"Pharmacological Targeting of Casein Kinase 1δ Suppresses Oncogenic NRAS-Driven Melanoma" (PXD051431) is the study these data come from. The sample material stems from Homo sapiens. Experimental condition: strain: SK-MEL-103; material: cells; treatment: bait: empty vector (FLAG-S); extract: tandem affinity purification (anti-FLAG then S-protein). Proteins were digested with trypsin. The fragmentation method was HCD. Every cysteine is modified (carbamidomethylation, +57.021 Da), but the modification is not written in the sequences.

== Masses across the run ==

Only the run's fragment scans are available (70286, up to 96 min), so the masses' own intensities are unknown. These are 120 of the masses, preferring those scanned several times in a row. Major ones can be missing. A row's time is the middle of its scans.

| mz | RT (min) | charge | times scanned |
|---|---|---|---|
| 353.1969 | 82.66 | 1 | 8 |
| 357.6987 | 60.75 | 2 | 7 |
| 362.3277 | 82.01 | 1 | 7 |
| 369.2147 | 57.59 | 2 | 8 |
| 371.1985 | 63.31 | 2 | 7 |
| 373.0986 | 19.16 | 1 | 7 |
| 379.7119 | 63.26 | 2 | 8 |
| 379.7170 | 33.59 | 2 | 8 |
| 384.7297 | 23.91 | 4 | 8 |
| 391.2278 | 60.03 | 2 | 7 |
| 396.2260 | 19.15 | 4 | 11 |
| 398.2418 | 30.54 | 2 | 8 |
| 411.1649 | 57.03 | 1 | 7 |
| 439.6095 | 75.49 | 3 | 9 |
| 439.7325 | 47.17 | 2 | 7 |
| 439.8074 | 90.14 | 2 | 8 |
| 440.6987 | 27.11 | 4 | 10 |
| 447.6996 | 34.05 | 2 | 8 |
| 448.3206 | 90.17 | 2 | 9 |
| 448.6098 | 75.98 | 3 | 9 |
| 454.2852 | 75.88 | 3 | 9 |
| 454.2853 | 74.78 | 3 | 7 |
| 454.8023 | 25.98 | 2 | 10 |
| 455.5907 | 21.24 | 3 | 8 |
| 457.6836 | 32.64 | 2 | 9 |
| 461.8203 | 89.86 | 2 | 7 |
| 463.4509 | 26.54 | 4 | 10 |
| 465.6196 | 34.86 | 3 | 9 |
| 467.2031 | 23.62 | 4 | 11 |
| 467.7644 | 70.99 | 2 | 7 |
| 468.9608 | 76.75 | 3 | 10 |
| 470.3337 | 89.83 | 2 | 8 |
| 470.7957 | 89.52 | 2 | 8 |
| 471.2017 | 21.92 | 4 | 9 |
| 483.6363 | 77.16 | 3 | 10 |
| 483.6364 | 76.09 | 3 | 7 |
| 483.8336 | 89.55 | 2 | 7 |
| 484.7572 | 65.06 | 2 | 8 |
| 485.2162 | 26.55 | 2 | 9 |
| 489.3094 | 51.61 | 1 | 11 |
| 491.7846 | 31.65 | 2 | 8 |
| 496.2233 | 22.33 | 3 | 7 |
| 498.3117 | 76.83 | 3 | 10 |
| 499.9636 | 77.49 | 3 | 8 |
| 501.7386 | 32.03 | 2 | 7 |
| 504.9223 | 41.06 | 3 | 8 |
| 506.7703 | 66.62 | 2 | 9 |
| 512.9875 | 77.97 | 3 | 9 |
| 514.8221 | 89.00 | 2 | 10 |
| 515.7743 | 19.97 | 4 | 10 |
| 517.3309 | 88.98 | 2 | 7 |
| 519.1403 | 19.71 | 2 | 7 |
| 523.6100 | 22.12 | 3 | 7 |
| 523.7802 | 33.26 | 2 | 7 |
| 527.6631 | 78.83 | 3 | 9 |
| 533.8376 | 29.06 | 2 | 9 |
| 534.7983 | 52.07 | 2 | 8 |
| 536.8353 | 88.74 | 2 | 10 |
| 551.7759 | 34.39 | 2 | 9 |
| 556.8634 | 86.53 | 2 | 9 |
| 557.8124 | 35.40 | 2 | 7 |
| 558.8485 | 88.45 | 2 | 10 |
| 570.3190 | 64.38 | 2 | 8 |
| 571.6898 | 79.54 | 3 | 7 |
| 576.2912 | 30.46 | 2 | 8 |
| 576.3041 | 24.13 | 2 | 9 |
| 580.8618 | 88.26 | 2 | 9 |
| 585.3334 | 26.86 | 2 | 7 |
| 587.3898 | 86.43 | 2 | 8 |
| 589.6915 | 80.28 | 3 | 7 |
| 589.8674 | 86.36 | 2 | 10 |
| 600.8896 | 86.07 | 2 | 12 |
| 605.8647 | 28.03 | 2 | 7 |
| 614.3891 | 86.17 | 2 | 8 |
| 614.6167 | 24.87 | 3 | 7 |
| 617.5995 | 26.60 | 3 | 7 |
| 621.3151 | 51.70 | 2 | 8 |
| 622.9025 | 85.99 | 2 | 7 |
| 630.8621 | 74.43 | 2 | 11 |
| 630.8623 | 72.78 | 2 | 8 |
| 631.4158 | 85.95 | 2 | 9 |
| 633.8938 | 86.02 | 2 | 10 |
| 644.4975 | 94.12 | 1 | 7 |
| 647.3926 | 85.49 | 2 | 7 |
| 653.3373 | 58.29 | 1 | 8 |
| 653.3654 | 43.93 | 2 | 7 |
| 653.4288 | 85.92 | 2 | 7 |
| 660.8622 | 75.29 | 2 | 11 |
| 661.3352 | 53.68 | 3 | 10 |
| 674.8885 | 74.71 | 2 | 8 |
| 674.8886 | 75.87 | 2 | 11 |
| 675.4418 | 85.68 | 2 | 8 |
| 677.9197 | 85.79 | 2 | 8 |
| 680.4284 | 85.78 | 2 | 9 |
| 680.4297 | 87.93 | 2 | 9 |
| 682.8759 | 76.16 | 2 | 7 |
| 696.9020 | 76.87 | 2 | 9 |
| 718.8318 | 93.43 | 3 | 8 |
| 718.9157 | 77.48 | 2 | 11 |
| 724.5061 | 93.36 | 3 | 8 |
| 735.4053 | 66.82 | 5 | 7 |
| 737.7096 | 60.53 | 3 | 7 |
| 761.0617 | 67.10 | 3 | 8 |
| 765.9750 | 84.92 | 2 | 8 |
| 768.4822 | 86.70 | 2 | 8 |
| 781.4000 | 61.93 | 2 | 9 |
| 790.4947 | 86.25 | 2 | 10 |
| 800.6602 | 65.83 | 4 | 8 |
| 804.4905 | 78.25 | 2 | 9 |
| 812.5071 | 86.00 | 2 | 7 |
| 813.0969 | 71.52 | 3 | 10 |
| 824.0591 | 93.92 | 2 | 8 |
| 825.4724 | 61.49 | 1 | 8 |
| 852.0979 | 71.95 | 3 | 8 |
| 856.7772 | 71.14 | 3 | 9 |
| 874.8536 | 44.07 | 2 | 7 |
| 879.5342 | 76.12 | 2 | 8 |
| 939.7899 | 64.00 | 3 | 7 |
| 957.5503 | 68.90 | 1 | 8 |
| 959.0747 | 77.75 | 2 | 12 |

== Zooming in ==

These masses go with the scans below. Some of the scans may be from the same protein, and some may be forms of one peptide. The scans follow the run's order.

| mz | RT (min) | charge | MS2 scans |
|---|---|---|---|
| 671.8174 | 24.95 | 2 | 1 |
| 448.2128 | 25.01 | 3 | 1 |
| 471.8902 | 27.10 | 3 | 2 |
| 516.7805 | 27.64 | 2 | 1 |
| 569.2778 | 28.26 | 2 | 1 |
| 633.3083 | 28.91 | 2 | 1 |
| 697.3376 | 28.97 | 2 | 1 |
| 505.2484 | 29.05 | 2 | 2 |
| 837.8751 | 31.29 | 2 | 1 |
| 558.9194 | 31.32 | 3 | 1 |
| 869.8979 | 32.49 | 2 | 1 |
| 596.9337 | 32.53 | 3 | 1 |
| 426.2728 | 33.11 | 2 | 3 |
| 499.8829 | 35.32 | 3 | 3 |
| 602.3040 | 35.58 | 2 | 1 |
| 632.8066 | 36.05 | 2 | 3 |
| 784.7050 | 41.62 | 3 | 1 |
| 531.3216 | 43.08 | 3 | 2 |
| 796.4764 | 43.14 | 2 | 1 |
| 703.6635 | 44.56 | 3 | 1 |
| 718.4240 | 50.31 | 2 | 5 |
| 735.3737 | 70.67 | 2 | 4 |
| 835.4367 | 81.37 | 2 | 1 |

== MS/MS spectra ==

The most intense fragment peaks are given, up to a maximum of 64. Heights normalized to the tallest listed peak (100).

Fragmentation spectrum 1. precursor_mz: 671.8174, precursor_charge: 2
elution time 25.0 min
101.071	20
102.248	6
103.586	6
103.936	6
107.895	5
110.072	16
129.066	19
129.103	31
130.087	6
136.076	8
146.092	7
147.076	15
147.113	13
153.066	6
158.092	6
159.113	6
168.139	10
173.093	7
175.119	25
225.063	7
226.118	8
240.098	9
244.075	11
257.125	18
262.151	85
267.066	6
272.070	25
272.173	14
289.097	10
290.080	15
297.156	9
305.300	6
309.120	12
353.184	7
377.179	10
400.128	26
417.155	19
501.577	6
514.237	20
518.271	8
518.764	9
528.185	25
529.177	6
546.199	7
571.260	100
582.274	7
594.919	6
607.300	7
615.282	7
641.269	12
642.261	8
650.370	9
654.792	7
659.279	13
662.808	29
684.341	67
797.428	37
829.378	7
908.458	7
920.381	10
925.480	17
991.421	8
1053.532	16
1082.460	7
Ions assigned: 175.119 (y1 +R) | 262.151 (y2 +S) | 377.179 (y3 +D) | 514.237 (y4 +H) | 571.260 (y5 +G) | 684.341 (y6 +I) | 797.428 (y7 +L) | 925.480 (y8 +Q) | 1053.532 (y9 +Q) | 607.300 (y10^2 +C) | 290.080 (b2 +EC) | 546.199 (b4 +QQ) | 659.279 (b5 +L) | 829.378 (b7 +IG) | 158.092 (y1-NH3) | 908.458 (y8-NH3) | 518.271 (y9-H2O^2) | 518.764 (y9-NH3^2) | 272.070 (b2-H2O) | 400.128 (b3-H2O) | 528.185 (b4-H2O) | 529.177 (b4-NH3) | 641.269 (b5-H2O) | 642.261 (b5-NH3) | 662.808 (parent-H2O^2) | 257.125 (int(QQ)) | 289.097 (int(CQ)) | 417.155 (int(CQQ)) | 101.071 (Imm-Q) | 110.072 (Imm-H)
Proposed sequence: ECQQLIGHDSR, 0.99

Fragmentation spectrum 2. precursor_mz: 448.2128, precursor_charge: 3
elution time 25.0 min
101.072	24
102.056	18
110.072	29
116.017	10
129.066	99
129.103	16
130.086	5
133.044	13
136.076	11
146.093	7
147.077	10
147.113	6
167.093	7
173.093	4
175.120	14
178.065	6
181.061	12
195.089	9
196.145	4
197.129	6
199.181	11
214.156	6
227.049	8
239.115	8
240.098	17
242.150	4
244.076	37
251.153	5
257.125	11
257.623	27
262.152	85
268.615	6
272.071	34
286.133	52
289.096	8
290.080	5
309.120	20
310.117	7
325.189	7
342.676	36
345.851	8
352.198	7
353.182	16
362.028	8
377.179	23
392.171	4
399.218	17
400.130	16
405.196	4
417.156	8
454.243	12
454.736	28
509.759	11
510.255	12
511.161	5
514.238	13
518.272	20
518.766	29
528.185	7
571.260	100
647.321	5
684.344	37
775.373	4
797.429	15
Same neutral mass as scan 1, in a different charge state and at about the same time. Shared peaks include that scan's b2, y1, y2, y3, y4, y5, y6 and y7.
Ions assigned: 175.120 (y1 +R) | 262.152 (y2 +S) | 377.179 (y3 +D) | 514.238 (y4 +H) | 257.623 (y4^2) | 571.260 (y5 +G) | 286.133 (y5^2) | 684.344 (y6 +I) | 342.676 (y6^2) | 797.429 (y7 +L) | 399.218 (y7^2) | 405.196 (y10^3 +CQQ) | 290.080 (b2 +EC) | 454.243 (y8-H2O^2) | 454.736 (y8-NH3^2) | 518.272 (y9-H2O^2) | 518.766 (y9-NH3^2) | 272.071 (b2-H2O) | 400.130 (b3-H2O) | 528.185 (b4-H2O) | 102.056 (a1) | 167.093 (int(GH-CO)) | 195.089 (int(GH)) | 214.156 (int(QL-CO)) | 242.150 (int(QL)) | 257.125 (int(QQ)) | 289.096 (int(CQ)) | 310.117 (int(GHD)) | 417.156 (int(CQQ)) | 101.072 (Imm-Q) | 110.072 (Imm-H) | 133.044 (Imm-C(cam))
Proposed sequence: ECQQLIGHDSR, 0.99

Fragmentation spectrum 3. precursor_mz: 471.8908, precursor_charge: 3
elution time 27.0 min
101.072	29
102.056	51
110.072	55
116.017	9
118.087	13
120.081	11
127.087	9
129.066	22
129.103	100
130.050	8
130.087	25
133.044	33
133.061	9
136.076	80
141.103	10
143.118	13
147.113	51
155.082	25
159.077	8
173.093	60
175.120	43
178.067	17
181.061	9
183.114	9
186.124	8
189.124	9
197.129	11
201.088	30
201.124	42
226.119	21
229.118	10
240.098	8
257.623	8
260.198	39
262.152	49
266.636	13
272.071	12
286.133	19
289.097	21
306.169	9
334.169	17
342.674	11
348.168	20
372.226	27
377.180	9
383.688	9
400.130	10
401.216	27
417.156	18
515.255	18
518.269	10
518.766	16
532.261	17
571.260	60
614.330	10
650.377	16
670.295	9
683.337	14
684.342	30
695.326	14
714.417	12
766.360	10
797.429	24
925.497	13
Against scan 1, the neutral mass is about 71.03 Da heavier. The peaks in common include scan 1's y1, y2, y3, y5, y6, y7 and y8.
Ions assigned: 175.120 (y1 +R) | 262.152 (y2 +S) | 377.180 (y3 +D) | 257.623 (y4^2 +H) | 571.260 (y5 +G) | 286.133 (y5^2) | 684.342 (y6 +I) | 342.674 (y6^2) | 797.429 (y7 +L) | 925.497 (y8 +Q) | 201.088 (b2 +AE) | 518.269 (y9-H2O^2) | 518.766 (y9-NH3^2) | 173.093 (a2) | 417.156 (int(CQQ)) | 101.072 (Imm-Q) | 102.056 (Imm-E) | 110.072 (Imm-H) | 133.044 (Imm-C(cam))
Proposed sequence: AECQQLIGHDSR, 0.99

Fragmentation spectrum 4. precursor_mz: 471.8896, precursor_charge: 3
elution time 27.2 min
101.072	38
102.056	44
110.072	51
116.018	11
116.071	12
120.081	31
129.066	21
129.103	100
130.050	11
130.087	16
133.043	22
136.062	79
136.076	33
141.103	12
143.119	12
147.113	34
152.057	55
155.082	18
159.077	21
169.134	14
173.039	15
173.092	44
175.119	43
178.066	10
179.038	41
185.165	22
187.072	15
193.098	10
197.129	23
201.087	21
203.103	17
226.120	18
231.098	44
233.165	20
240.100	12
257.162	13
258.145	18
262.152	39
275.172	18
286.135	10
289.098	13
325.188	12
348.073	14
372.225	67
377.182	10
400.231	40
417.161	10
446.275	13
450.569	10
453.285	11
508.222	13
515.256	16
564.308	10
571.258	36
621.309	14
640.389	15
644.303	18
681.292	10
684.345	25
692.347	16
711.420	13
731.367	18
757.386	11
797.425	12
Same precursor as scan 3 and at about the same time. Recurring here: scan 3's b2, y1, y2, y3, y5, y5^2, y6 and y7.
Ions assigned: 175.119 (y1 +R) | 262.152 (y2 +S) | 377.182 (y3 +D) | 571.258 (y5 +GH) | 286.135 (y5^2) | 684.345 (y6 +I) | 797.425 (y7 +L) | 201.087 (b2 +AE) | 173.092 (a2) | 101.072 (Imm-Q) | 102.056 (Imm-E) | 110.072 (Imm-H) | 133.043 (Imm-C(cam))
Proposed sequence: AECQQLIGHDSR, 0.99

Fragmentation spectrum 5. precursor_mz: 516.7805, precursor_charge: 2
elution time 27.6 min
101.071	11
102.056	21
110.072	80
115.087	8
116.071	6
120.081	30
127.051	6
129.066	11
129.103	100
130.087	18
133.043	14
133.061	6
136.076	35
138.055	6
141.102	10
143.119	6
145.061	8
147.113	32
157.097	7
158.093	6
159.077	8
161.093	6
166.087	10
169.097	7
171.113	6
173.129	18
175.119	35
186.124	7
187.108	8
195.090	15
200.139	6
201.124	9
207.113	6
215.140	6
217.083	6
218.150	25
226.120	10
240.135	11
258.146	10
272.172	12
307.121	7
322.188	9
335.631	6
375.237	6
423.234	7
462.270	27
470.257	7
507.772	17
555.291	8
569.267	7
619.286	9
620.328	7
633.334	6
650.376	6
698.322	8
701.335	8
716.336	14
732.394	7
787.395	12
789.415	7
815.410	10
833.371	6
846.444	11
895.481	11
Ions assigned: 147.113 (y1 +K) | 218.150 (y2 +A) | 895.481 (y9) | 195.090 (b2 +HG) | 569.267 (b6) | 716.336 (b7 +F) | 815.410 (b8 +V) | 129.103 (y1-H2O) | 130.087 (y1-NH3) | 200.139 (y2-H2O) | 201.124 (y2-NH3) | 620.328 (y6-H2O) | 698.322 (b7-H2O) | 507.772 (parent-H2O^2) | 240.135 (int(GTV-H2O)) | 258.146 (int(GTV)) | 110.072 (Imm-H) | 120.081 (Imm-F)
Proposed sequence: HGTVSSFVAK, 0.99

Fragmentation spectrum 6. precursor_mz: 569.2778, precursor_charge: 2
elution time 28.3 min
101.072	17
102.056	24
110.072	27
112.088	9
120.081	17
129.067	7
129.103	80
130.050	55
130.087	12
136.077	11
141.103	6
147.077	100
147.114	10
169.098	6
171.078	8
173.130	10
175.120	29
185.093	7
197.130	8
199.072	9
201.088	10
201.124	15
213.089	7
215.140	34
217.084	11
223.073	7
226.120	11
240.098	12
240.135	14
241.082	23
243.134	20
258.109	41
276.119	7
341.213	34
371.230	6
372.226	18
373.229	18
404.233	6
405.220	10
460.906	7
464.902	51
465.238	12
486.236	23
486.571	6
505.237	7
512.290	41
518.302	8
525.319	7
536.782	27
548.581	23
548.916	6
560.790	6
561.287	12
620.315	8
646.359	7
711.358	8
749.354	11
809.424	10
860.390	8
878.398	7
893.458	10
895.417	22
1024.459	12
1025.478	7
Ions assigned: 147.077 (y1 +Q) | 276.119 (y2 +E) | 895.417 (y7) | 1024.459 (y8 +E) | 243.134 (b2 +IE) | 371.230 (b3 +K) | 518.302 (b4 +F) | 646.359 (b5 +Q) | 129.067 (y1-H2O) | 130.050 (y1-NH3) | 258.109 (y2-H2O) | 878.398 (y7-NH3) | 215.140 (a2) | 404.233 (int(KFQ)) | 101.072 (Imm-Q) | 102.056 (Imm-E) | 120.081 (Imm-F)
Proposed sequence: IEKFQSEEQ, 0.99

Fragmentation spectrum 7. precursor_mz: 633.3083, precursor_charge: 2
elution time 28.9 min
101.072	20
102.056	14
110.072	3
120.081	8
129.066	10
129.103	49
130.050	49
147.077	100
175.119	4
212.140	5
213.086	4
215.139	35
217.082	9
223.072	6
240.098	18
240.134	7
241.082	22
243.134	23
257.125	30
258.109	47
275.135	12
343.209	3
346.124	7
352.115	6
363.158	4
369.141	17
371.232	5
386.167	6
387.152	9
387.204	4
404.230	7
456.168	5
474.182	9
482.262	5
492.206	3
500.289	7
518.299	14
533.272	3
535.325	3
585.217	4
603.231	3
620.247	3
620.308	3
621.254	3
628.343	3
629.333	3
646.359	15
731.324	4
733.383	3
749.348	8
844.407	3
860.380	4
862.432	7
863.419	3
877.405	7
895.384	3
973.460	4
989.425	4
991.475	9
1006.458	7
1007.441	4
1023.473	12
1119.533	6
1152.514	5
Compared with scan 6, this peptide measures about 128.06 Da heavier. Shared peaks include scan 6's b2, b3, b4, b5 and y1. Moved by the same mass: that scan's y7 to 1023.473 (y8 here), y8 to 1152.514 (y9 here).
Ions assigned: 147.077 (y1 +Q) | 275.135 (y2 +Q) | 620.247 (y5 +SEE) | 895.384 (y7 +FQ) | 1023.473 (y8 +K) | 1152.514 (y9 +E) | 243.134 (b2 +IE) | 371.232 (b3 +K) | 518.299 (b4 +F) | 646.359 (b5 +Q) | 733.383 (b6 +S) | 862.432 (b7 +E) | 991.475 (b8 +E) | 1119.533 (b9 +Q) | 129.066 (y1-H2O) | 130.050 (y1-NH3) | 257.125 (y2-H2O) | 258.109 (y2-NH3) | 386.167 (y3-H2O) | 387.152 (y3-NH3) | 603.231 (y5-NH3) | 1006.458 (y8-NH3) | 500.289 (b4-H2O) | 628.343 (b5-H2O) | 629.333 (b5-NH3) | 973.460 (b8-H2O) | 215.139 (a2) | 217.082 (int(SE)) | 346.124 (int(SEE)) | 404.230 (int(KFQ)) | 474.182 (int(QSEE)) | 492.206 (int(FQSE)) | 533.272 (int(EKFQ)) | 101.072 (Imm-Q) | 102.056 (Imm-E) | 120.081 (Imm-F)
Proposed sequence: IEKFQSEEQQ, 0.99

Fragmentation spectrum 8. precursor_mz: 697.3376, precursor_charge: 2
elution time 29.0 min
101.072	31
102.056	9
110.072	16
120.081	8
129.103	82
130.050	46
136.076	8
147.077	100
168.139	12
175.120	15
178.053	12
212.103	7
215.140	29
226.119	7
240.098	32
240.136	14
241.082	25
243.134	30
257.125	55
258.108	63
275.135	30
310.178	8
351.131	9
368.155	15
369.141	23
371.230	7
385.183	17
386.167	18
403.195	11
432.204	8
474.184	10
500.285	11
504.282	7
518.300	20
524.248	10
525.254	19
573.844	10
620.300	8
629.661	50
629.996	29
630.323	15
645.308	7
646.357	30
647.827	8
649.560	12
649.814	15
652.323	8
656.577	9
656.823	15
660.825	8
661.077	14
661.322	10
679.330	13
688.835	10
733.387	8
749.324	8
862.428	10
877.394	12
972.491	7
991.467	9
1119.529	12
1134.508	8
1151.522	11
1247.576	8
Relative to scan 7, the neutral mass is about 128.06 Da heavier. Shared peaks include scan 7's b4, b5, b6, b7, b8, b9, y1 and y2. Shifted by that mass: that scan's y8 to 1151.522 (y9 here).
Ions assigned: 147.077 (y1 +Q) | 275.135 (y2 +Q) | 403.195 (y3 +Q) | 1151.522 (y9) | 243.134 (b2 +IE) | 371.230 (b3 +K) | 518.300 (b4 +F) | 646.357 (b5 +Q) | 733.387 (b6 +S) | 862.428 (b7 +E) | 991.467 (b8 +E) | 1119.529 (b9 +Q) | 1247.576 (b10 +Q) | 130.050 (y1-NH3) | 257.125 (y2-H2O) | 258.108 (y2-NH3) | 385.183 (y3-H2O) | 386.167 (y3-NH3) | 1134.508 (y9-NH3) | 500.285 (b4-H2O) | 215.140 (a2) | 474.184 (int(QSEE)) | 101.072 (Imm-Q) | 102.056 (Imm-E) | 120.081 (Imm-F)
Proposed sequence: IEKFQSEEQQQ, 0.99

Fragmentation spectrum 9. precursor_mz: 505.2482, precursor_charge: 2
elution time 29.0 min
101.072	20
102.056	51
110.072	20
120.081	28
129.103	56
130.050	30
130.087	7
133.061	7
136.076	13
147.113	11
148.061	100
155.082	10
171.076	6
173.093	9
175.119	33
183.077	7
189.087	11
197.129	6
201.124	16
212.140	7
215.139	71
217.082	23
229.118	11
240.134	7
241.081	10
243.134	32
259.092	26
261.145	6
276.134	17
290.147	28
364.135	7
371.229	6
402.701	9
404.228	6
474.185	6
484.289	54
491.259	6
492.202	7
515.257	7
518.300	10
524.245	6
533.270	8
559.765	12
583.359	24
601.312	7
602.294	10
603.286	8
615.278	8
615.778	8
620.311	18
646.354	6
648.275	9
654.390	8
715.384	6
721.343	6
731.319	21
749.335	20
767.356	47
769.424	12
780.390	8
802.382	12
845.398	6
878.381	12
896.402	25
Compared with scan 6, the neutral mass is about 128.06 Da lighter. Shared peaks include that scan's b2, b3, b4 and b5. Moved by the same mass: that scan's y2 to 148.061 (y1 here), y7 to 767.356 (y6 here), y8 to 896.402 (y7 here).
Ions assigned: 148.061 (y1 +E) | 364.135 (y3 +SE) | 767.356 (y6 +KFQ) | 896.402 (y7 +E) | 243.134 (b2 +IE) | 371.229 (b3 +K) | 518.300 (b4 +F) | 646.354 (b5 +Q) | 130.050 (y1-H2O) | 259.092 (y2-H2O) | 474.185 (y4-H2O) | 715.384 (b6-H2O) | 845.398 (b7-NH3) | 215.139 (a2) | 189.087 (int(SE-CO)) | 217.082 (int(SE)) | 276.134 (int(FQ)) | 404.228 (int(KFQ)) | 491.259 (int(KFQS)) | 533.270 (int(EKFQ)) | 101.072 (Imm-Q) | 102.056 (Imm-E) | 120.081 (Imm-F)
Proposed sequence: IEKFQSEE, 0.99

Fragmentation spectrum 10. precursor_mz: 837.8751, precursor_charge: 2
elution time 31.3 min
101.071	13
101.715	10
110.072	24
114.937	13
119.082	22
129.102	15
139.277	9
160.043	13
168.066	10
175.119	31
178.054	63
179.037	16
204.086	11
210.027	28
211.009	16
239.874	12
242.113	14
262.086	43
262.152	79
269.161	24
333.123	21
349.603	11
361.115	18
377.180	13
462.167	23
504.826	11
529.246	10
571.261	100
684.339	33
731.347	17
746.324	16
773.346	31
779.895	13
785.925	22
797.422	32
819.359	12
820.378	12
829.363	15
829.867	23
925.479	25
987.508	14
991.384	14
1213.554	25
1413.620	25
Compared with scan 3, this peptide measures about 261.09 Da heavier. Recurring here: that scan's y1, y2, y3, y5, y6, y7 and y8. Moved by the same mass: scan 3's b2 to 462.167 (b4 here).
Ions assigned: 175.119 (y1 +R) | 262.152 (y2 +S) | 377.180 (y3 +D) | 571.261 (y5 +GH) | 684.339 (y6 +I) | 797.422 (y7 +L) | 925.479 (y8 +Q) | 1213.554 (y10 +CQ) | 262.086 (b2 +TC) | 333.123 (b3 +A) | 462.167 (b4 +E) | 991.384 (b8) | 829.363 (parent-NH3^2) | 361.115 (int(CAE)) | 101.071 (Imm-Q) | 110.072 (Imm-H) | 829.867 (parent-NH3^2 M+1)
Proposed sequence: TCAECQQLIGHDSR, 0.99

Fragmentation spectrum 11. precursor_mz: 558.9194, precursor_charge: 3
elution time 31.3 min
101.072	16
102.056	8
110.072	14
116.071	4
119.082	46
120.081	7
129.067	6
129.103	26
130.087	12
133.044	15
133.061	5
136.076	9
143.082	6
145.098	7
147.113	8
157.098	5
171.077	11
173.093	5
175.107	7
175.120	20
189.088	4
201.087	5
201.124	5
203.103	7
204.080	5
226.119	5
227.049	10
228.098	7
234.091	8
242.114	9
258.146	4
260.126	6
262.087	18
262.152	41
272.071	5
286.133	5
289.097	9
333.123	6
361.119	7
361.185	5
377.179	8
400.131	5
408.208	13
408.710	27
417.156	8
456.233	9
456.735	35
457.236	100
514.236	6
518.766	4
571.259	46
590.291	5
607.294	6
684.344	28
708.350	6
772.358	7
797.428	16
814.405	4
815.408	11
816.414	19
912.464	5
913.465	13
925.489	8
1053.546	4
The same neutral mass as scan 10, at another charge and at about the same time. The peaks in common include that scan's b3, y1, y2, y3, y5, y6, y7 and y8.
Ions assigned: 175.120 (y1 +R) | 262.152 (y2 +S) | 377.179 (y3 +D) | 514.236 (y4 +H) | 571.259 (y5 +G) | 286.133 (y5^2) | 684.344 (y6 +I) | 797.428 (y7 +L) | 925.489 (y8 +Q) | 1053.546 (y9 +Q) | 607.294 (y10^2 +C) | 262.087 (b2 +TC) | 333.123 (b3 +A) | 518.766 (y9-NH3^2) | 234.091 (a2) | 361.119 (int(CAE)) | 417.156 (int(CQQ)) | 101.072 (Imm-Q) | 102.056 (Imm-E) | 110.072 (Imm-H) | 133.044 (Imm-C(cam))
Proposed sequence: TCAECQQLIGHDSR, 0.99

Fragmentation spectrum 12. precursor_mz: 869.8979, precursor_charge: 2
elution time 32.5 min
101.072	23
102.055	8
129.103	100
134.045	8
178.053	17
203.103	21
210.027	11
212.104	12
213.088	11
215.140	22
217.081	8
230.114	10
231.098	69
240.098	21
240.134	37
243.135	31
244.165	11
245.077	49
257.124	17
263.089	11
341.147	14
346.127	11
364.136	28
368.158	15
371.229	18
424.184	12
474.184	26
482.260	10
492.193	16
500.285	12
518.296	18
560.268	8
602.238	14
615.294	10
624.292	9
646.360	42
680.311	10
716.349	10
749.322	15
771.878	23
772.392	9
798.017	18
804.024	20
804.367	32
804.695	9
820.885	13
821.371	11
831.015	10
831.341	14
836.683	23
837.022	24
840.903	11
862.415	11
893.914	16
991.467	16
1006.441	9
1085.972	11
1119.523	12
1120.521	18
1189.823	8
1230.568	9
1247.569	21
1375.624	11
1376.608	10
Against scan 8, this peptide measures about 345.12 Da heavier. The peaks in common include that scan's b2, b3, b4, b5, b7, b8, b9 and b10. Shifted by that mass: that scan's y1 to 492.193 (y4 here).
Ions assigned: 134.045 (y1 +D) | 263.089 (y2 +E) | 364.136 (y3 +T) | 492.193 (y4 +Q) | 243.135 (b2 +IE) | 371.229 (b3 +K) | 518.296 (b4 +F) | 646.360 (b5 +Q) | 862.415 (b7 +SE) | 991.467 (b8 +E) | 1119.523 (b9 +Q) | 560.268 (b9^2) | 1247.569 (b10 +Q) | 624.292 (b10^2) | 1375.624 (b11 +Q) | 245.077 (y2-H2O) | 346.127 (y3-H2O) | 474.184 (y4-H2O) | 602.238 (y5-H2O) | 500.285 (b4-H2O) | 716.349 (b6-NH3) | 1230.568 (b10-NH3) | 615.294 (b10-H2O^2) | 215.140 (a2) | 101.072 (Imm-Q) | 102.055 (Imm-E)
Proposed sequence: IEKFQSEEQQQTED, 0.99

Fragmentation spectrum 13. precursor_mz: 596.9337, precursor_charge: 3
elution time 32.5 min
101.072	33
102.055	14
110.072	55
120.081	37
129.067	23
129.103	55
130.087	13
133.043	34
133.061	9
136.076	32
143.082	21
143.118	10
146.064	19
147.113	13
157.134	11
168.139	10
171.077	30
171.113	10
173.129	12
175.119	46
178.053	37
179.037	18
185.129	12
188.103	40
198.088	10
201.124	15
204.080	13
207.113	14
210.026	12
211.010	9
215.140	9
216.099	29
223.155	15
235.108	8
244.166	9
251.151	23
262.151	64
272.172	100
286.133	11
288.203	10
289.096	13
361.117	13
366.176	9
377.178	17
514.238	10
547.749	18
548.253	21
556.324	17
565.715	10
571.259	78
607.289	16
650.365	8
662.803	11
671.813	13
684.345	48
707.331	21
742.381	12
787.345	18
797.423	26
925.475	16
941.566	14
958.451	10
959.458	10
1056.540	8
Against scan 11, this peptide measures about 114.04 Da heavier. Recurring here: scan 11's y3, y4, y5, y5^2, y6, y7, y8 and y10^2.
Ions assigned: 175.119 (y1 +R) | 262.151 (y2 +S) | 377.178 (y3 +D) | 514.238 (y4 +H) | 571.259 (y5 +G) | 286.133 (y5^2) | 684.345 (y6 +I) | 797.423 (y7 +L) | 925.475 (y8 +Q) | 607.289 (y10^2 +CQ) | 671.813 (y11^2 +E) | 707.331 (y12^2 +A) | 787.345 (y13^2 +C) | 216.099 (b2 +NT) | 662.803 (y11-H2O^2) | 198.088 (b2-H2O) | 188.103 (a2) | 361.117 (int(CAE)) | 101.072 (Imm-Q) | 102.055 (Imm-E) | 110.072 (Imm-H) | 133.043 (Imm-C(cam))
Proposed sequence: NTCAECQQLIGHDSR, 0.99

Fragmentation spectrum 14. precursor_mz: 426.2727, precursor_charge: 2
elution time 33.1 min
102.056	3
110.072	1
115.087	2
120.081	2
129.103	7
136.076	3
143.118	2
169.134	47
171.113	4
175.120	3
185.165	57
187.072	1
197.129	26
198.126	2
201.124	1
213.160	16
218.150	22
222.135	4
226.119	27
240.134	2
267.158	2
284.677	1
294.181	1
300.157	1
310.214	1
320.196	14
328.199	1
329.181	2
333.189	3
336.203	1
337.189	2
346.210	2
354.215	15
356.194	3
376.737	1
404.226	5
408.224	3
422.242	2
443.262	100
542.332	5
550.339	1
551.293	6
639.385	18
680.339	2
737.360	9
Ions assigned: 218.150 (y2 +KA) | 346.210 (y3 +Q) | 443.262 (y4 +P) | 222.135 (y4^2) | 542.332 (y5 +V) | 639.385 (y6 +P) | 320.196 (y6^2) | 376.737 (y7^2 +L) | 213.160 (b2 +VL) | 310.214 (b3 +P) | 201.124 (y2-NH3) | 328.199 (y3-H2O) | 329.181 (y3-NH3) | 185.165 (a2) | 169.134 (int(PV-CO)) | 197.129 (int(PV)) | 198.126 (int(PQ-CO)) | 226.119 (int(PQ)) | 294.181 (int(PVP)) | 354.215 (int(PQK)) | 422.242 (int(PVPQ)) | 550.339 (int(PVPQK))
Proposed sequence: VLPVPQKA, 0.99

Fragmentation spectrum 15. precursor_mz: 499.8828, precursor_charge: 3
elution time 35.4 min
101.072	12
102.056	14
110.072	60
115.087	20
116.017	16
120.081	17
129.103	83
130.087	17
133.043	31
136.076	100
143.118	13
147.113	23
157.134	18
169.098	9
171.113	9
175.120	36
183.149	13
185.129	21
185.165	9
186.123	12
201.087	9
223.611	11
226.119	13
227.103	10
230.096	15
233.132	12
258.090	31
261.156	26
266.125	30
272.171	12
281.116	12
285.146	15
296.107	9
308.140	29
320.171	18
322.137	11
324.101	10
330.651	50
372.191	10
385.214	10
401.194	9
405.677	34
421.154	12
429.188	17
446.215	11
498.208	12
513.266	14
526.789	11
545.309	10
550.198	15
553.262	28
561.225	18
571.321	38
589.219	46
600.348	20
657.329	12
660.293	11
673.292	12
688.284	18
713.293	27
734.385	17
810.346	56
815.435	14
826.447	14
Ions assigned: 147.113 (y1 +K) | 261.156 (y2 +N) | 553.262 (y4 +YE) | 713.293 (y5 +C) | 810.346 (y6 +P) | 405.677 (y6^2) | 266.125 (b3 +GAH) | 429.188 (b4 +Y) | 589.219 (b5 +C) | 688.284 (b6 +V) | 129.103 (y1-H2O) | 130.087 (y1-NH3) | 372.191 (y3-H2O) | 101.072 (a2) | 401.194 (a4) | 561.225 (a5) | 660.293 (a6) | 421.154 (int(PCY)) | 550.198 (int(PCYE)) | 102.056 (Imm-E) | 110.072 (Imm-H) | 133.043 (Imm-C(cam)) | 136.076 (Imm-Y)
Proposed sequence: GAHYCVPCYENK, 0.99

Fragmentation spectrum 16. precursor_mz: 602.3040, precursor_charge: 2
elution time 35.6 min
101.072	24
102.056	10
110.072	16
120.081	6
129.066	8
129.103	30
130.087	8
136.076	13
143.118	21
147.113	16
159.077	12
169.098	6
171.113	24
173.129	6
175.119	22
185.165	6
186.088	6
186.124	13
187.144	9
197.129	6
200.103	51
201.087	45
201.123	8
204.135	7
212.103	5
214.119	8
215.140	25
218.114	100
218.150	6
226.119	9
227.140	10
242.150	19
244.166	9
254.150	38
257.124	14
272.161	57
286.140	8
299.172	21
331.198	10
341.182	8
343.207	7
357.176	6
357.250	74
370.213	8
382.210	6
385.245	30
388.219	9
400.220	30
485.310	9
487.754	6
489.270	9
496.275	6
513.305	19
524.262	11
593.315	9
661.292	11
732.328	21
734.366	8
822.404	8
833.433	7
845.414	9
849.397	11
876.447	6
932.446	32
Ions assigned: 175.119 (y1 +R) | 661.292 (y5) | 732.328 (y6 +A) | 845.414 (y7 +L) | 932.446 (y8 +S) | 159.077 (b2 +TG) | 272.161 (b3 +I) | 254.150 (b3-H2O) | 341.182 (b4-H2O) | 244.166 (a3) | 299.172 (int(LAN)) | 385.245 (int(ISLA)) | 101.072 (Imm-Q) | 102.056 (Imm-E)
Proposed sequence: TGISLANEQDR, 0.99

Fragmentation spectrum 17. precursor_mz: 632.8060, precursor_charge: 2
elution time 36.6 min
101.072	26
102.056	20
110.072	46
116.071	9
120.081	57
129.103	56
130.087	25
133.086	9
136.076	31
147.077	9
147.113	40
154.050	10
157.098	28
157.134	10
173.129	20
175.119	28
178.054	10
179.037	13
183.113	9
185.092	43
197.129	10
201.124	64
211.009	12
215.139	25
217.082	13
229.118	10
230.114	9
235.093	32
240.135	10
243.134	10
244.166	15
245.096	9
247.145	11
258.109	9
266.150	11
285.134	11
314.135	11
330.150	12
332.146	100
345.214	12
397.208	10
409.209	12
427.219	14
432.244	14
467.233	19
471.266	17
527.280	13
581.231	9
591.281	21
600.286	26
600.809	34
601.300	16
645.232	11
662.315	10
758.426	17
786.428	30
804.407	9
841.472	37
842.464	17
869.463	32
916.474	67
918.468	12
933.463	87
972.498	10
Ions assigned: 235.093 (y2 +SE) | 332.146 (y3 +P) | 201.124 (b2 +LS) | 471.266 (b4 +NR) | 786.428 (b7 +PAF) | 933.463 (b8 +M[+15.9949]) | 467.233 (b8^2) | 217.082 (y2-H2O) | 314.135 (y3-H2O) | 183.113 (b2-H2O) | 869.463 (b8-CH4SO) | 173.129 (a2) | 600.809 (parent-CH4SO^2) | 102.056 (Imm-E) | 120.081 (Imm-F)
Proposed sequence: LSNRPAFM[+15.9949]PSE, 0.99

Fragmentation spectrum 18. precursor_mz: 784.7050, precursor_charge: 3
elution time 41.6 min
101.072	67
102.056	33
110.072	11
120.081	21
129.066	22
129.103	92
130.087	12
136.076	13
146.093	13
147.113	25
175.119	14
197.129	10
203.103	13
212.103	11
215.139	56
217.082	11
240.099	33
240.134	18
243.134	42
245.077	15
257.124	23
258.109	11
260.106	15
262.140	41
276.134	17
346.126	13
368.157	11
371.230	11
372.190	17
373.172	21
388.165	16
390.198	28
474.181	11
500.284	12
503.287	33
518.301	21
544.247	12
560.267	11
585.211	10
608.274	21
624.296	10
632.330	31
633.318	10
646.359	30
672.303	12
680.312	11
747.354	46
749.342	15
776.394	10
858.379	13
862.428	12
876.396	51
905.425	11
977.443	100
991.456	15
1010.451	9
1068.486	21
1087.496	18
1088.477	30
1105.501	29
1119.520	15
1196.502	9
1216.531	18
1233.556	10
Relative to scan 12, the neutral mass is about 613.31 Da heavier. The peaks in common include scan 12's b3, b4, b5, b7, b8, b9, b9^2 and b10^2. Shifted by that mass: scan 12's y1 to 747.354 (y6 here), y2 to 876.396 (y7 here), y3 to 977.443 (y8 here), y4 to 1105.501 (y9 here).
Ions assigned: 147.113 (y1 +K) | 262.140 (y2 +D) | 390.198 (y3 +Q) | 503.287 (y4 +L) | 632.330 (y5 +E) | 747.354 (y6 +D) | 876.396 (y7 +E) | 977.443 (y8 +T) | 1105.501 (y9 +Q) | 1233.556 (y10 +Q) | 243.134 (b2 +IE) | 371.230 (b3 +K) | 518.301 (b4 +F) | 646.359 (b5 +Q) | 862.428 (b7 +SE) | 991.456 (b8 +E) | 1119.520 (b9 +Q) | 560.267 (b9^2) | 624.296 (b10^2 +Q) | 129.103 (y1-H2O) | 130.087 (y1-NH3) | 372.190 (y3-H2O) | 373.172 (y3-NH3) | 858.379 (y7-H2O) | 1087.496 (y9-H2O) | 1088.477 (y9-NH3) | 544.247 (y9-H2O^2) | 1216.531 (y10-NH3) | 608.274 (y10-H2O^2) | 672.303 (y11-H2O^2) | 500.284 (b4-H2O) | 215.139 (a2) | 217.082 (int(SE)) | 240.099 (int(EQ-H2O)) | 245.077 (int(ED)) | 257.124 (int(QQ)) | 258.109 (int(EQ)) | 276.134 (int(FQ)) | 346.126 (int(SEE)) | 474.181 (int(QSEE)) | 101.072 (Imm-Q) | 102.056 (Imm-E) | 120.081 (Imm-F)
Proposed sequence: IEKFQSEEQQQTEDELQDK, 0.99

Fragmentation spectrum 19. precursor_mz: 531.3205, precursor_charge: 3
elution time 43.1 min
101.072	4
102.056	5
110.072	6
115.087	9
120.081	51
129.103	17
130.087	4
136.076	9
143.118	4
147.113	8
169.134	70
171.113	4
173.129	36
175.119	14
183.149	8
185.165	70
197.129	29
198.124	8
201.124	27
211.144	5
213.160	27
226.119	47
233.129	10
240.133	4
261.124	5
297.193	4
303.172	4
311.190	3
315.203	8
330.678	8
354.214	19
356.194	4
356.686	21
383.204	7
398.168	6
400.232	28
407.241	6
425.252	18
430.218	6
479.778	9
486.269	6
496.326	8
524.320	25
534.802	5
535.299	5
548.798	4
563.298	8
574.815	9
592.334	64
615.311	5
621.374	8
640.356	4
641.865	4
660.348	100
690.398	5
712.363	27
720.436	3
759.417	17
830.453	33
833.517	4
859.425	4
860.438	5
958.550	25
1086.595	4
Relative to scan 14, the neutral mass is about 740.41 Da heavier. Shared peaks include that scan's b2. Shifted by that mass, divided by the ion's charge: scan 14's y2 to 958.550 (y8 here), y4^2 to 592.334 (y10^2 here), y6^2 to 690.398 (y12^2 here).
Ions assigned: 175.119 (y1 +R) | 400.232 (y3 +PQ) | 563.298 (y4 +Y) | 660.348 (y5 +P) | 330.678 (y5^2) | 759.417 (y6 +V) | 830.453 (y7 +A) | 958.550 (y8 +K) | 479.778 (y8^2) | 592.334 (y10^2 +PQ) | 641.865 (y11^2 +V) | 690.398 (y12^2 +P) | 213.160 (b2 +VL) | 383.204 (y3-NH3) | 535.299 (y9-NH3^2) | 185.165 (a2) | 143.118 (int(AV-CO)) | 169.134 (int(PV-CO)) | 171.113 (int(AV)) | 183.149 (int(LP-CO)) | 197.129 (int(PV)) | 198.124 (int(PQ-CO)) | 211.144 (int(LP)) | 226.119 (int(PQ)) | 233.129 (int(PY-CO)) | 261.124 (int(PY)) | 354.214 (int(PQK)) | 425.252 (int(PQKA)) | 524.320 (int(PQKAV)) | 621.374 (int(PVPQKA)) | 101.072 (Imm-Q) | 136.076 (Imm-Y)
Proposed sequence: VLPVPQKAVPYPQR, 0.99
Apparently also in the isolation window: SLFPEGNPAK (2+), giving 147.113 (y1) | 201.124 (b2) | 315.203 (y3) | 486.269 (y5) | 615.311 (y6) | 712.363 (y7)

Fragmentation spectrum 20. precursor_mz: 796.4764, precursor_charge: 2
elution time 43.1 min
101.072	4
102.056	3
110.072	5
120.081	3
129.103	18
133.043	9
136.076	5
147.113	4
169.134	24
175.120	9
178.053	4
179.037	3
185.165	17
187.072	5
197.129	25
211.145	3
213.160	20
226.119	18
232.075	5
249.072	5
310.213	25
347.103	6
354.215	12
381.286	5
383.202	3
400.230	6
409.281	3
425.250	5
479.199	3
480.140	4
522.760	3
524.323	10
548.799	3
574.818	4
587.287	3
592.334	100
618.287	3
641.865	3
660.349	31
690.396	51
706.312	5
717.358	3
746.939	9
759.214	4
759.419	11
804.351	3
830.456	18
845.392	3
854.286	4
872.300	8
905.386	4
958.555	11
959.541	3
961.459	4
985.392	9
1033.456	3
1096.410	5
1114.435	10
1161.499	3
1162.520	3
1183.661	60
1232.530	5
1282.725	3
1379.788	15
The same neutral mass as scan 19, at another charge and at about the same time. The peaks in common include that scan's y3, y5, y6, y7, y8, y10^2, y11^2 and y12^2.
Ions assigned: 175.120 (y1 +R) | 400.230 (y3 +PQ) | 660.349 (y5 +PY) | 759.419 (y6 +V) | 830.456 (y7 +A) | 958.555 (y8 +K) | 1183.661 (y10 +PQ) | 592.334 (y10^2) | 1282.725 (y11 +V) | 641.865 (y11^2) | 1379.788 (y12 +P) | 690.396 (y12^2) | 746.939 (y13^2 +L) | 213.160 (b2 +VL) | 310.213 (b3 +P) | 409.281 (b4 +V) | 383.202 (y3-NH3) | 185.165 (a2) | 381.286 (a4) | 169.134 (int(PV-CO)) | 197.129 (int(PV)) | 211.145 (int(LP)) | 226.119 (int(PQ)) | 354.215 (int(PQK)) | 425.250 (int(PQKA)) | 524.323 (int(PQKAV)) | 101.072 (Imm-Q) | 136.076 (Imm-Y)
Proposed sequence: VLPVPQKAVPYPQR, 0.99

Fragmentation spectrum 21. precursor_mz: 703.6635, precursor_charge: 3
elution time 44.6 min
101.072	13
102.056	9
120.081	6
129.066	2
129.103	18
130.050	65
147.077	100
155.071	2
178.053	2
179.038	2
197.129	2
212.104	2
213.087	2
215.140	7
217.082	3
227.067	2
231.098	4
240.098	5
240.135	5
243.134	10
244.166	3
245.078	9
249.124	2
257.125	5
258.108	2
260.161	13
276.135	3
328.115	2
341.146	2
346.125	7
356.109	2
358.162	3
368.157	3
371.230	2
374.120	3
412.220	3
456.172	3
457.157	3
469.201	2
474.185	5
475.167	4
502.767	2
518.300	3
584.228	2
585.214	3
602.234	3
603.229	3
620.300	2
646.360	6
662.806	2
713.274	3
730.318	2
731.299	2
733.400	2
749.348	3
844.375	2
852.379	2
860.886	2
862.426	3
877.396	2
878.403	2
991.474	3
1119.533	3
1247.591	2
Relative to scan 18, the neutral mass is about 243.12 Da lighter. Recurring here: that scan's b2, b3, b4, b5, b7, b8 and b9. Shifted by that mass: that scan's y3 to 147.077 (y1 here), y4 to 260.161 (y2 here).
Ions assigned: 147.077 (y1 +Q) | 260.161 (y2 +L) | 243.134 (b2 +IE) | 371.230 (b3 +K) | 518.300 (b4 +F) | 646.360 (b5 +Q) | 862.426 (b7 +SE) | 991.474 (b8 +E) | 1119.533 (b9 +Q) | 1247.591 (b10 +Q) | 860.886 (b14^2) | 129.066 (y1-H2O) | 130.050 (y1-NH3) | 844.375 (y7-H2O) | 852.379 (b14-NH3^2) | 215.140 (a2) | 213.087 (int(TE-H2O)) | 217.082 (int(SE)) | 227.067 (int(ED-H2O)) | 231.098 (int(TE)) | 240.098 (int(EQ-H2O)) | 245.078 (int(ED)) | 257.125 (int(QQ)) | 258.108 (int(EQ)) | 276.135 (int(FQ)) | 328.115 (int(SEE-H2O)) | 346.125 (int(SEE)) | 356.109 (int(EDE-H2O)) | 358.162 (int(DEL)) | 374.120 (int(EDE)) | 474.185 (int(QSEE)) | 475.167 (int(TEDE)) | 101.072 (Imm-Q) | 102.056 (Imm-E) | 120.081 (Imm-F)
Proposed sequence: IEKFQSEEQQQTEDELQ, 0.99

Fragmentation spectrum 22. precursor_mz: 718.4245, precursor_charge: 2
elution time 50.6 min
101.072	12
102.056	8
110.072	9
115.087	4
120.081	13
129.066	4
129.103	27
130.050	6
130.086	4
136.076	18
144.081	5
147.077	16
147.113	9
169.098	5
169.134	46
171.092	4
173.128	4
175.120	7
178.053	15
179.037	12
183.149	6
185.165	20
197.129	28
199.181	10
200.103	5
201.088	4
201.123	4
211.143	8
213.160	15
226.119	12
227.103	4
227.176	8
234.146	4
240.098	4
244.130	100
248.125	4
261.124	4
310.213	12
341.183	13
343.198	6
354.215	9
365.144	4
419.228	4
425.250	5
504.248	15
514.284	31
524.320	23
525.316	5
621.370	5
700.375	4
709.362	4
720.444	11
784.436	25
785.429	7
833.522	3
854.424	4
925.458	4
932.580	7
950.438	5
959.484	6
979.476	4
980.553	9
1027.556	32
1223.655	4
Against scan 20, this peptide measures about 156.10 Da lighter. The peaks in common include scan 20's b2 and b3. Moved by the same mass, divided by the ion's charge: scan 20's y3 to 244.130 (y2 here), y5 to 504.248 (y4 here), y10 to 1027.556 (y9 here), y10^2 to 514.284 (y9^2 here).
Ions assigned: 147.077 (y1 +Q) | 244.130 (y2 +P) | 504.248 (y4 +PY) | 1027.556 (y9) | 514.284 (y9^2) | 213.160 (b2 +VL) | 310.213 (b3 +P) | 833.522 (b8) | 932.580 (b9 +V) | 129.066 (y1-H2O) | 130.050 (y1-NH3) | 226.119 (y2-H2O) | 227.103 (y2-NH3) | 785.429 (y7-NH3) | 185.165 (a2) | 354.215 (int(PQK)) | 425.250 (int(PQKA)) | 524.320 (int(PQKAV)) | 621.370 (int(PVPQKA)) | 101.072 (Imm-Q) | 136.076 (Imm-Y)
Proposed sequence: VLPVPQKAVPYPQ, 0.99

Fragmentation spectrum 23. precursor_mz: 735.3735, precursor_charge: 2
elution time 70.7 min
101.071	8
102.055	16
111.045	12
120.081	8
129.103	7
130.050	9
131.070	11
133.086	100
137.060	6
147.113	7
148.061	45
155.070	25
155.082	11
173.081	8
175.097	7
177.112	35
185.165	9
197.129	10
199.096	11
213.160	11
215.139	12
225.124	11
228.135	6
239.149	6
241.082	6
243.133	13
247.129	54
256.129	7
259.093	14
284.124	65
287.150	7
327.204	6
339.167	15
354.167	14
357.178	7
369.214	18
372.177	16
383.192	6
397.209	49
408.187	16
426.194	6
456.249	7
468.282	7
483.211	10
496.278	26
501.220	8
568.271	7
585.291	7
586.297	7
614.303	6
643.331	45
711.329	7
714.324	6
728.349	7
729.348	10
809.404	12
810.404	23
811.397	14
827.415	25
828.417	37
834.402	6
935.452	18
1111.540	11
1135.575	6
Ions assigned: 148.061 (y1 +E) | 247.129 (y2 +V) | 643.331 (y6) | 243.133 (b2 +EL) | 372.177 (b3 +E) | 501.220 (b4 +E) | 614.303 (b5 +L) | 728.349 (b6 +N) | 827.415 (b7 +V) | 130.050 (y1-H2O) | 225.124 (b2-H2O) | 354.167 (b3-H2O) | 483.211 (b4-H2O) | 809.404 (b7-H2O) | 102.055 (a1) | 215.139 (a2) | 284.124 (int(PGE)) | 327.204 (int(LNV)) | 339.167 (int(ELN-H2O)) | 357.178 (int(ELN)) | 383.192 (int(VPGE)) | 397.209 (int(PGEI)) | 456.249 (int(ELNV)) | 496.278 (int(PGEIV))
Proposed sequence: ELEELNVPGEIVE, 0.99

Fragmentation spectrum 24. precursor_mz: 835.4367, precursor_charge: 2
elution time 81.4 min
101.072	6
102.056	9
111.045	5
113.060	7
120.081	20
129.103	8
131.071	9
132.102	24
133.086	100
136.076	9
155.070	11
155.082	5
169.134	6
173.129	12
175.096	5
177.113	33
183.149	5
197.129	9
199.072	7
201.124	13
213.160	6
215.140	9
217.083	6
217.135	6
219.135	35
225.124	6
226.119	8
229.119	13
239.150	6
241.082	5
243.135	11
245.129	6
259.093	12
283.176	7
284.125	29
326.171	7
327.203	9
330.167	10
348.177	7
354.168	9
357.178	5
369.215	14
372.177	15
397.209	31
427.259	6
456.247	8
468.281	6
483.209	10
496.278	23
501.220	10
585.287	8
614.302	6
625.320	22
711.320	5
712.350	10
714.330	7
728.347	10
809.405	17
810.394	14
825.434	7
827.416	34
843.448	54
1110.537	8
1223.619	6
Against scan 23, this peptide measures about 200.13 Da heavier. The peaks in common include that scan's b2, b3, b4, b5, b6 and b7. Shifted by that mass: scan 23's y1 to 348.177 (y3 here), y6 to 843.448 (y8 here).
Ions assigned: 132.102 (y1 +L) | 219.135 (y2 +S) | 348.177 (y3 +E) | 843.448 (y8) | 243.135 (b2 +EL) | 372.177 (b3 +E) | 501.220 (b4 +E) | 614.302 (b5 +L) | 728.347 (b6 +N) | 827.416 (b7 +V) | 1110.537 (b10 +PGE) | 1223.619 (b11 +I) | 201.124 (y2-H2O) | 330.167 (y3-H2O) | 825.434 (y8-H2O) | 225.124 (b2-H2O) | 354.168 (b3-H2O) | 483.209 (b4-H2O) | 711.320 (b6-NH3) | 809.405 (b7-H2O) | 810.394 (b7-NH3) | 102.056 (a1) | 215.140 (a2) | 284.125 (int(PGE)) | 327.203 (int(LNV)) | 357.178 (int(ELN)) | 397.209 (int(PGEI)) | 456.247 (int(ELNV)) | 496.278 (int(PGEIV)) | 625.320 (int(PGEIVE))
Proposed sequence: ELEELNVPGEIVESL, 0.99

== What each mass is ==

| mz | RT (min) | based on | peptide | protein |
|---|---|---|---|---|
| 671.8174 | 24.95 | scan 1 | ECQQLIGHDSR | FHL3 |
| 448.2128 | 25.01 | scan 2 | ECQQLIGHDSR | FHL3 |
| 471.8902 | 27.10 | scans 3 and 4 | AECQQLIGHDSR | FHL3 |
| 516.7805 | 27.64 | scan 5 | HGTVSSFVAK | FBLN1 |
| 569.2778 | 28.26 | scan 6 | IEKFQSEEQ | CSN2 of Bos taurus, a contaminant |
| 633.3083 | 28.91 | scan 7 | IEKFQSEEQQ | CSN2 of Bos taurus, a contaminant |
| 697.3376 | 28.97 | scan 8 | IEKFQSEEQQQ | CSN2 of Bos taurus, a contaminant |
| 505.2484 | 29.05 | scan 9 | IEKFQSEE | CSN2 of Bos taurus, a contaminant |
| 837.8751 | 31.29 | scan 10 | TCAECQQLIGHDSR | FHL3 |
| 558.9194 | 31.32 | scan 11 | TCAECQQLIGHDSR | FHL3 |
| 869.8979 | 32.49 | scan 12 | IEKFQSEEQQQTED | CSN2 of Bos taurus, a contaminant |
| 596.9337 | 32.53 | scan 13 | NTCAECQQLIGHDSR | FHL3 |
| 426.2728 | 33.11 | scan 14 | VLPVPQKA | CSN2 of Bos taurus, a contaminant |
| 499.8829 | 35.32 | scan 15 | GAHYCVPCYENK | FHL3 |
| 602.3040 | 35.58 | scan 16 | TGISLANEQDR | FBLN1 (or a close relative) |
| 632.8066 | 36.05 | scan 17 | LSNRPAFM[+15.9949]PSE | ACTN4 (or a close relative) |
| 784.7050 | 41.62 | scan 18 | IEKFQSEEQQQTEDELQDK | CSN2 of Bos taurus, a contaminant |
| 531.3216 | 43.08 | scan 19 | VLPVPQKAVPYPQR | CSN2 of Bos taurus, a contaminant |
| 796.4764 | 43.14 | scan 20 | VLPVPQKAVPYPQR | CSN2 of Bos taurus, a contaminant |
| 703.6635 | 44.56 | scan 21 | IEKFQSEEQQQTEDELQ | CSN2 of Bos taurus, a contaminant |
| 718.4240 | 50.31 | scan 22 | VLPVPQKAVPYPQ | CSN2 of Bos taurus, a contaminant |
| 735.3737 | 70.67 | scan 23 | ELEELNVPGEIVE | CSN2 of Bos taurus, a contaminant |
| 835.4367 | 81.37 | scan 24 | ELEELNVPGEIVESL | CSN2 of Bos taurus, a contaminant |

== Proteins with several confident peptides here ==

- Scans 1, 2, 3, 4, 10, 11, 13 and 15: 5 peptides of Four and a half LIM domains protein 3 (FHL3, Q13643). These scans cover residues 38-52 and 146-157 of its 280 residues.
- Scans 5 and 16: 2 peptides of Isoform C of Fibulin-1 (FBLN1, P23142-4). These scans cover residues 80-90 and 665-674 of its 683 residues. 1 of the peptides could also come from a close relative.
- Scans 6, 7, 8, 9, 12, 14, 18, 19, 20, 21, 22, 23 and 24: 12 peptides of Beta-casein (CSN2, P02666, Bos taurus), a common contaminant. These scans cover residues 17-31, 45-63 and 185-198 of its 224 residues.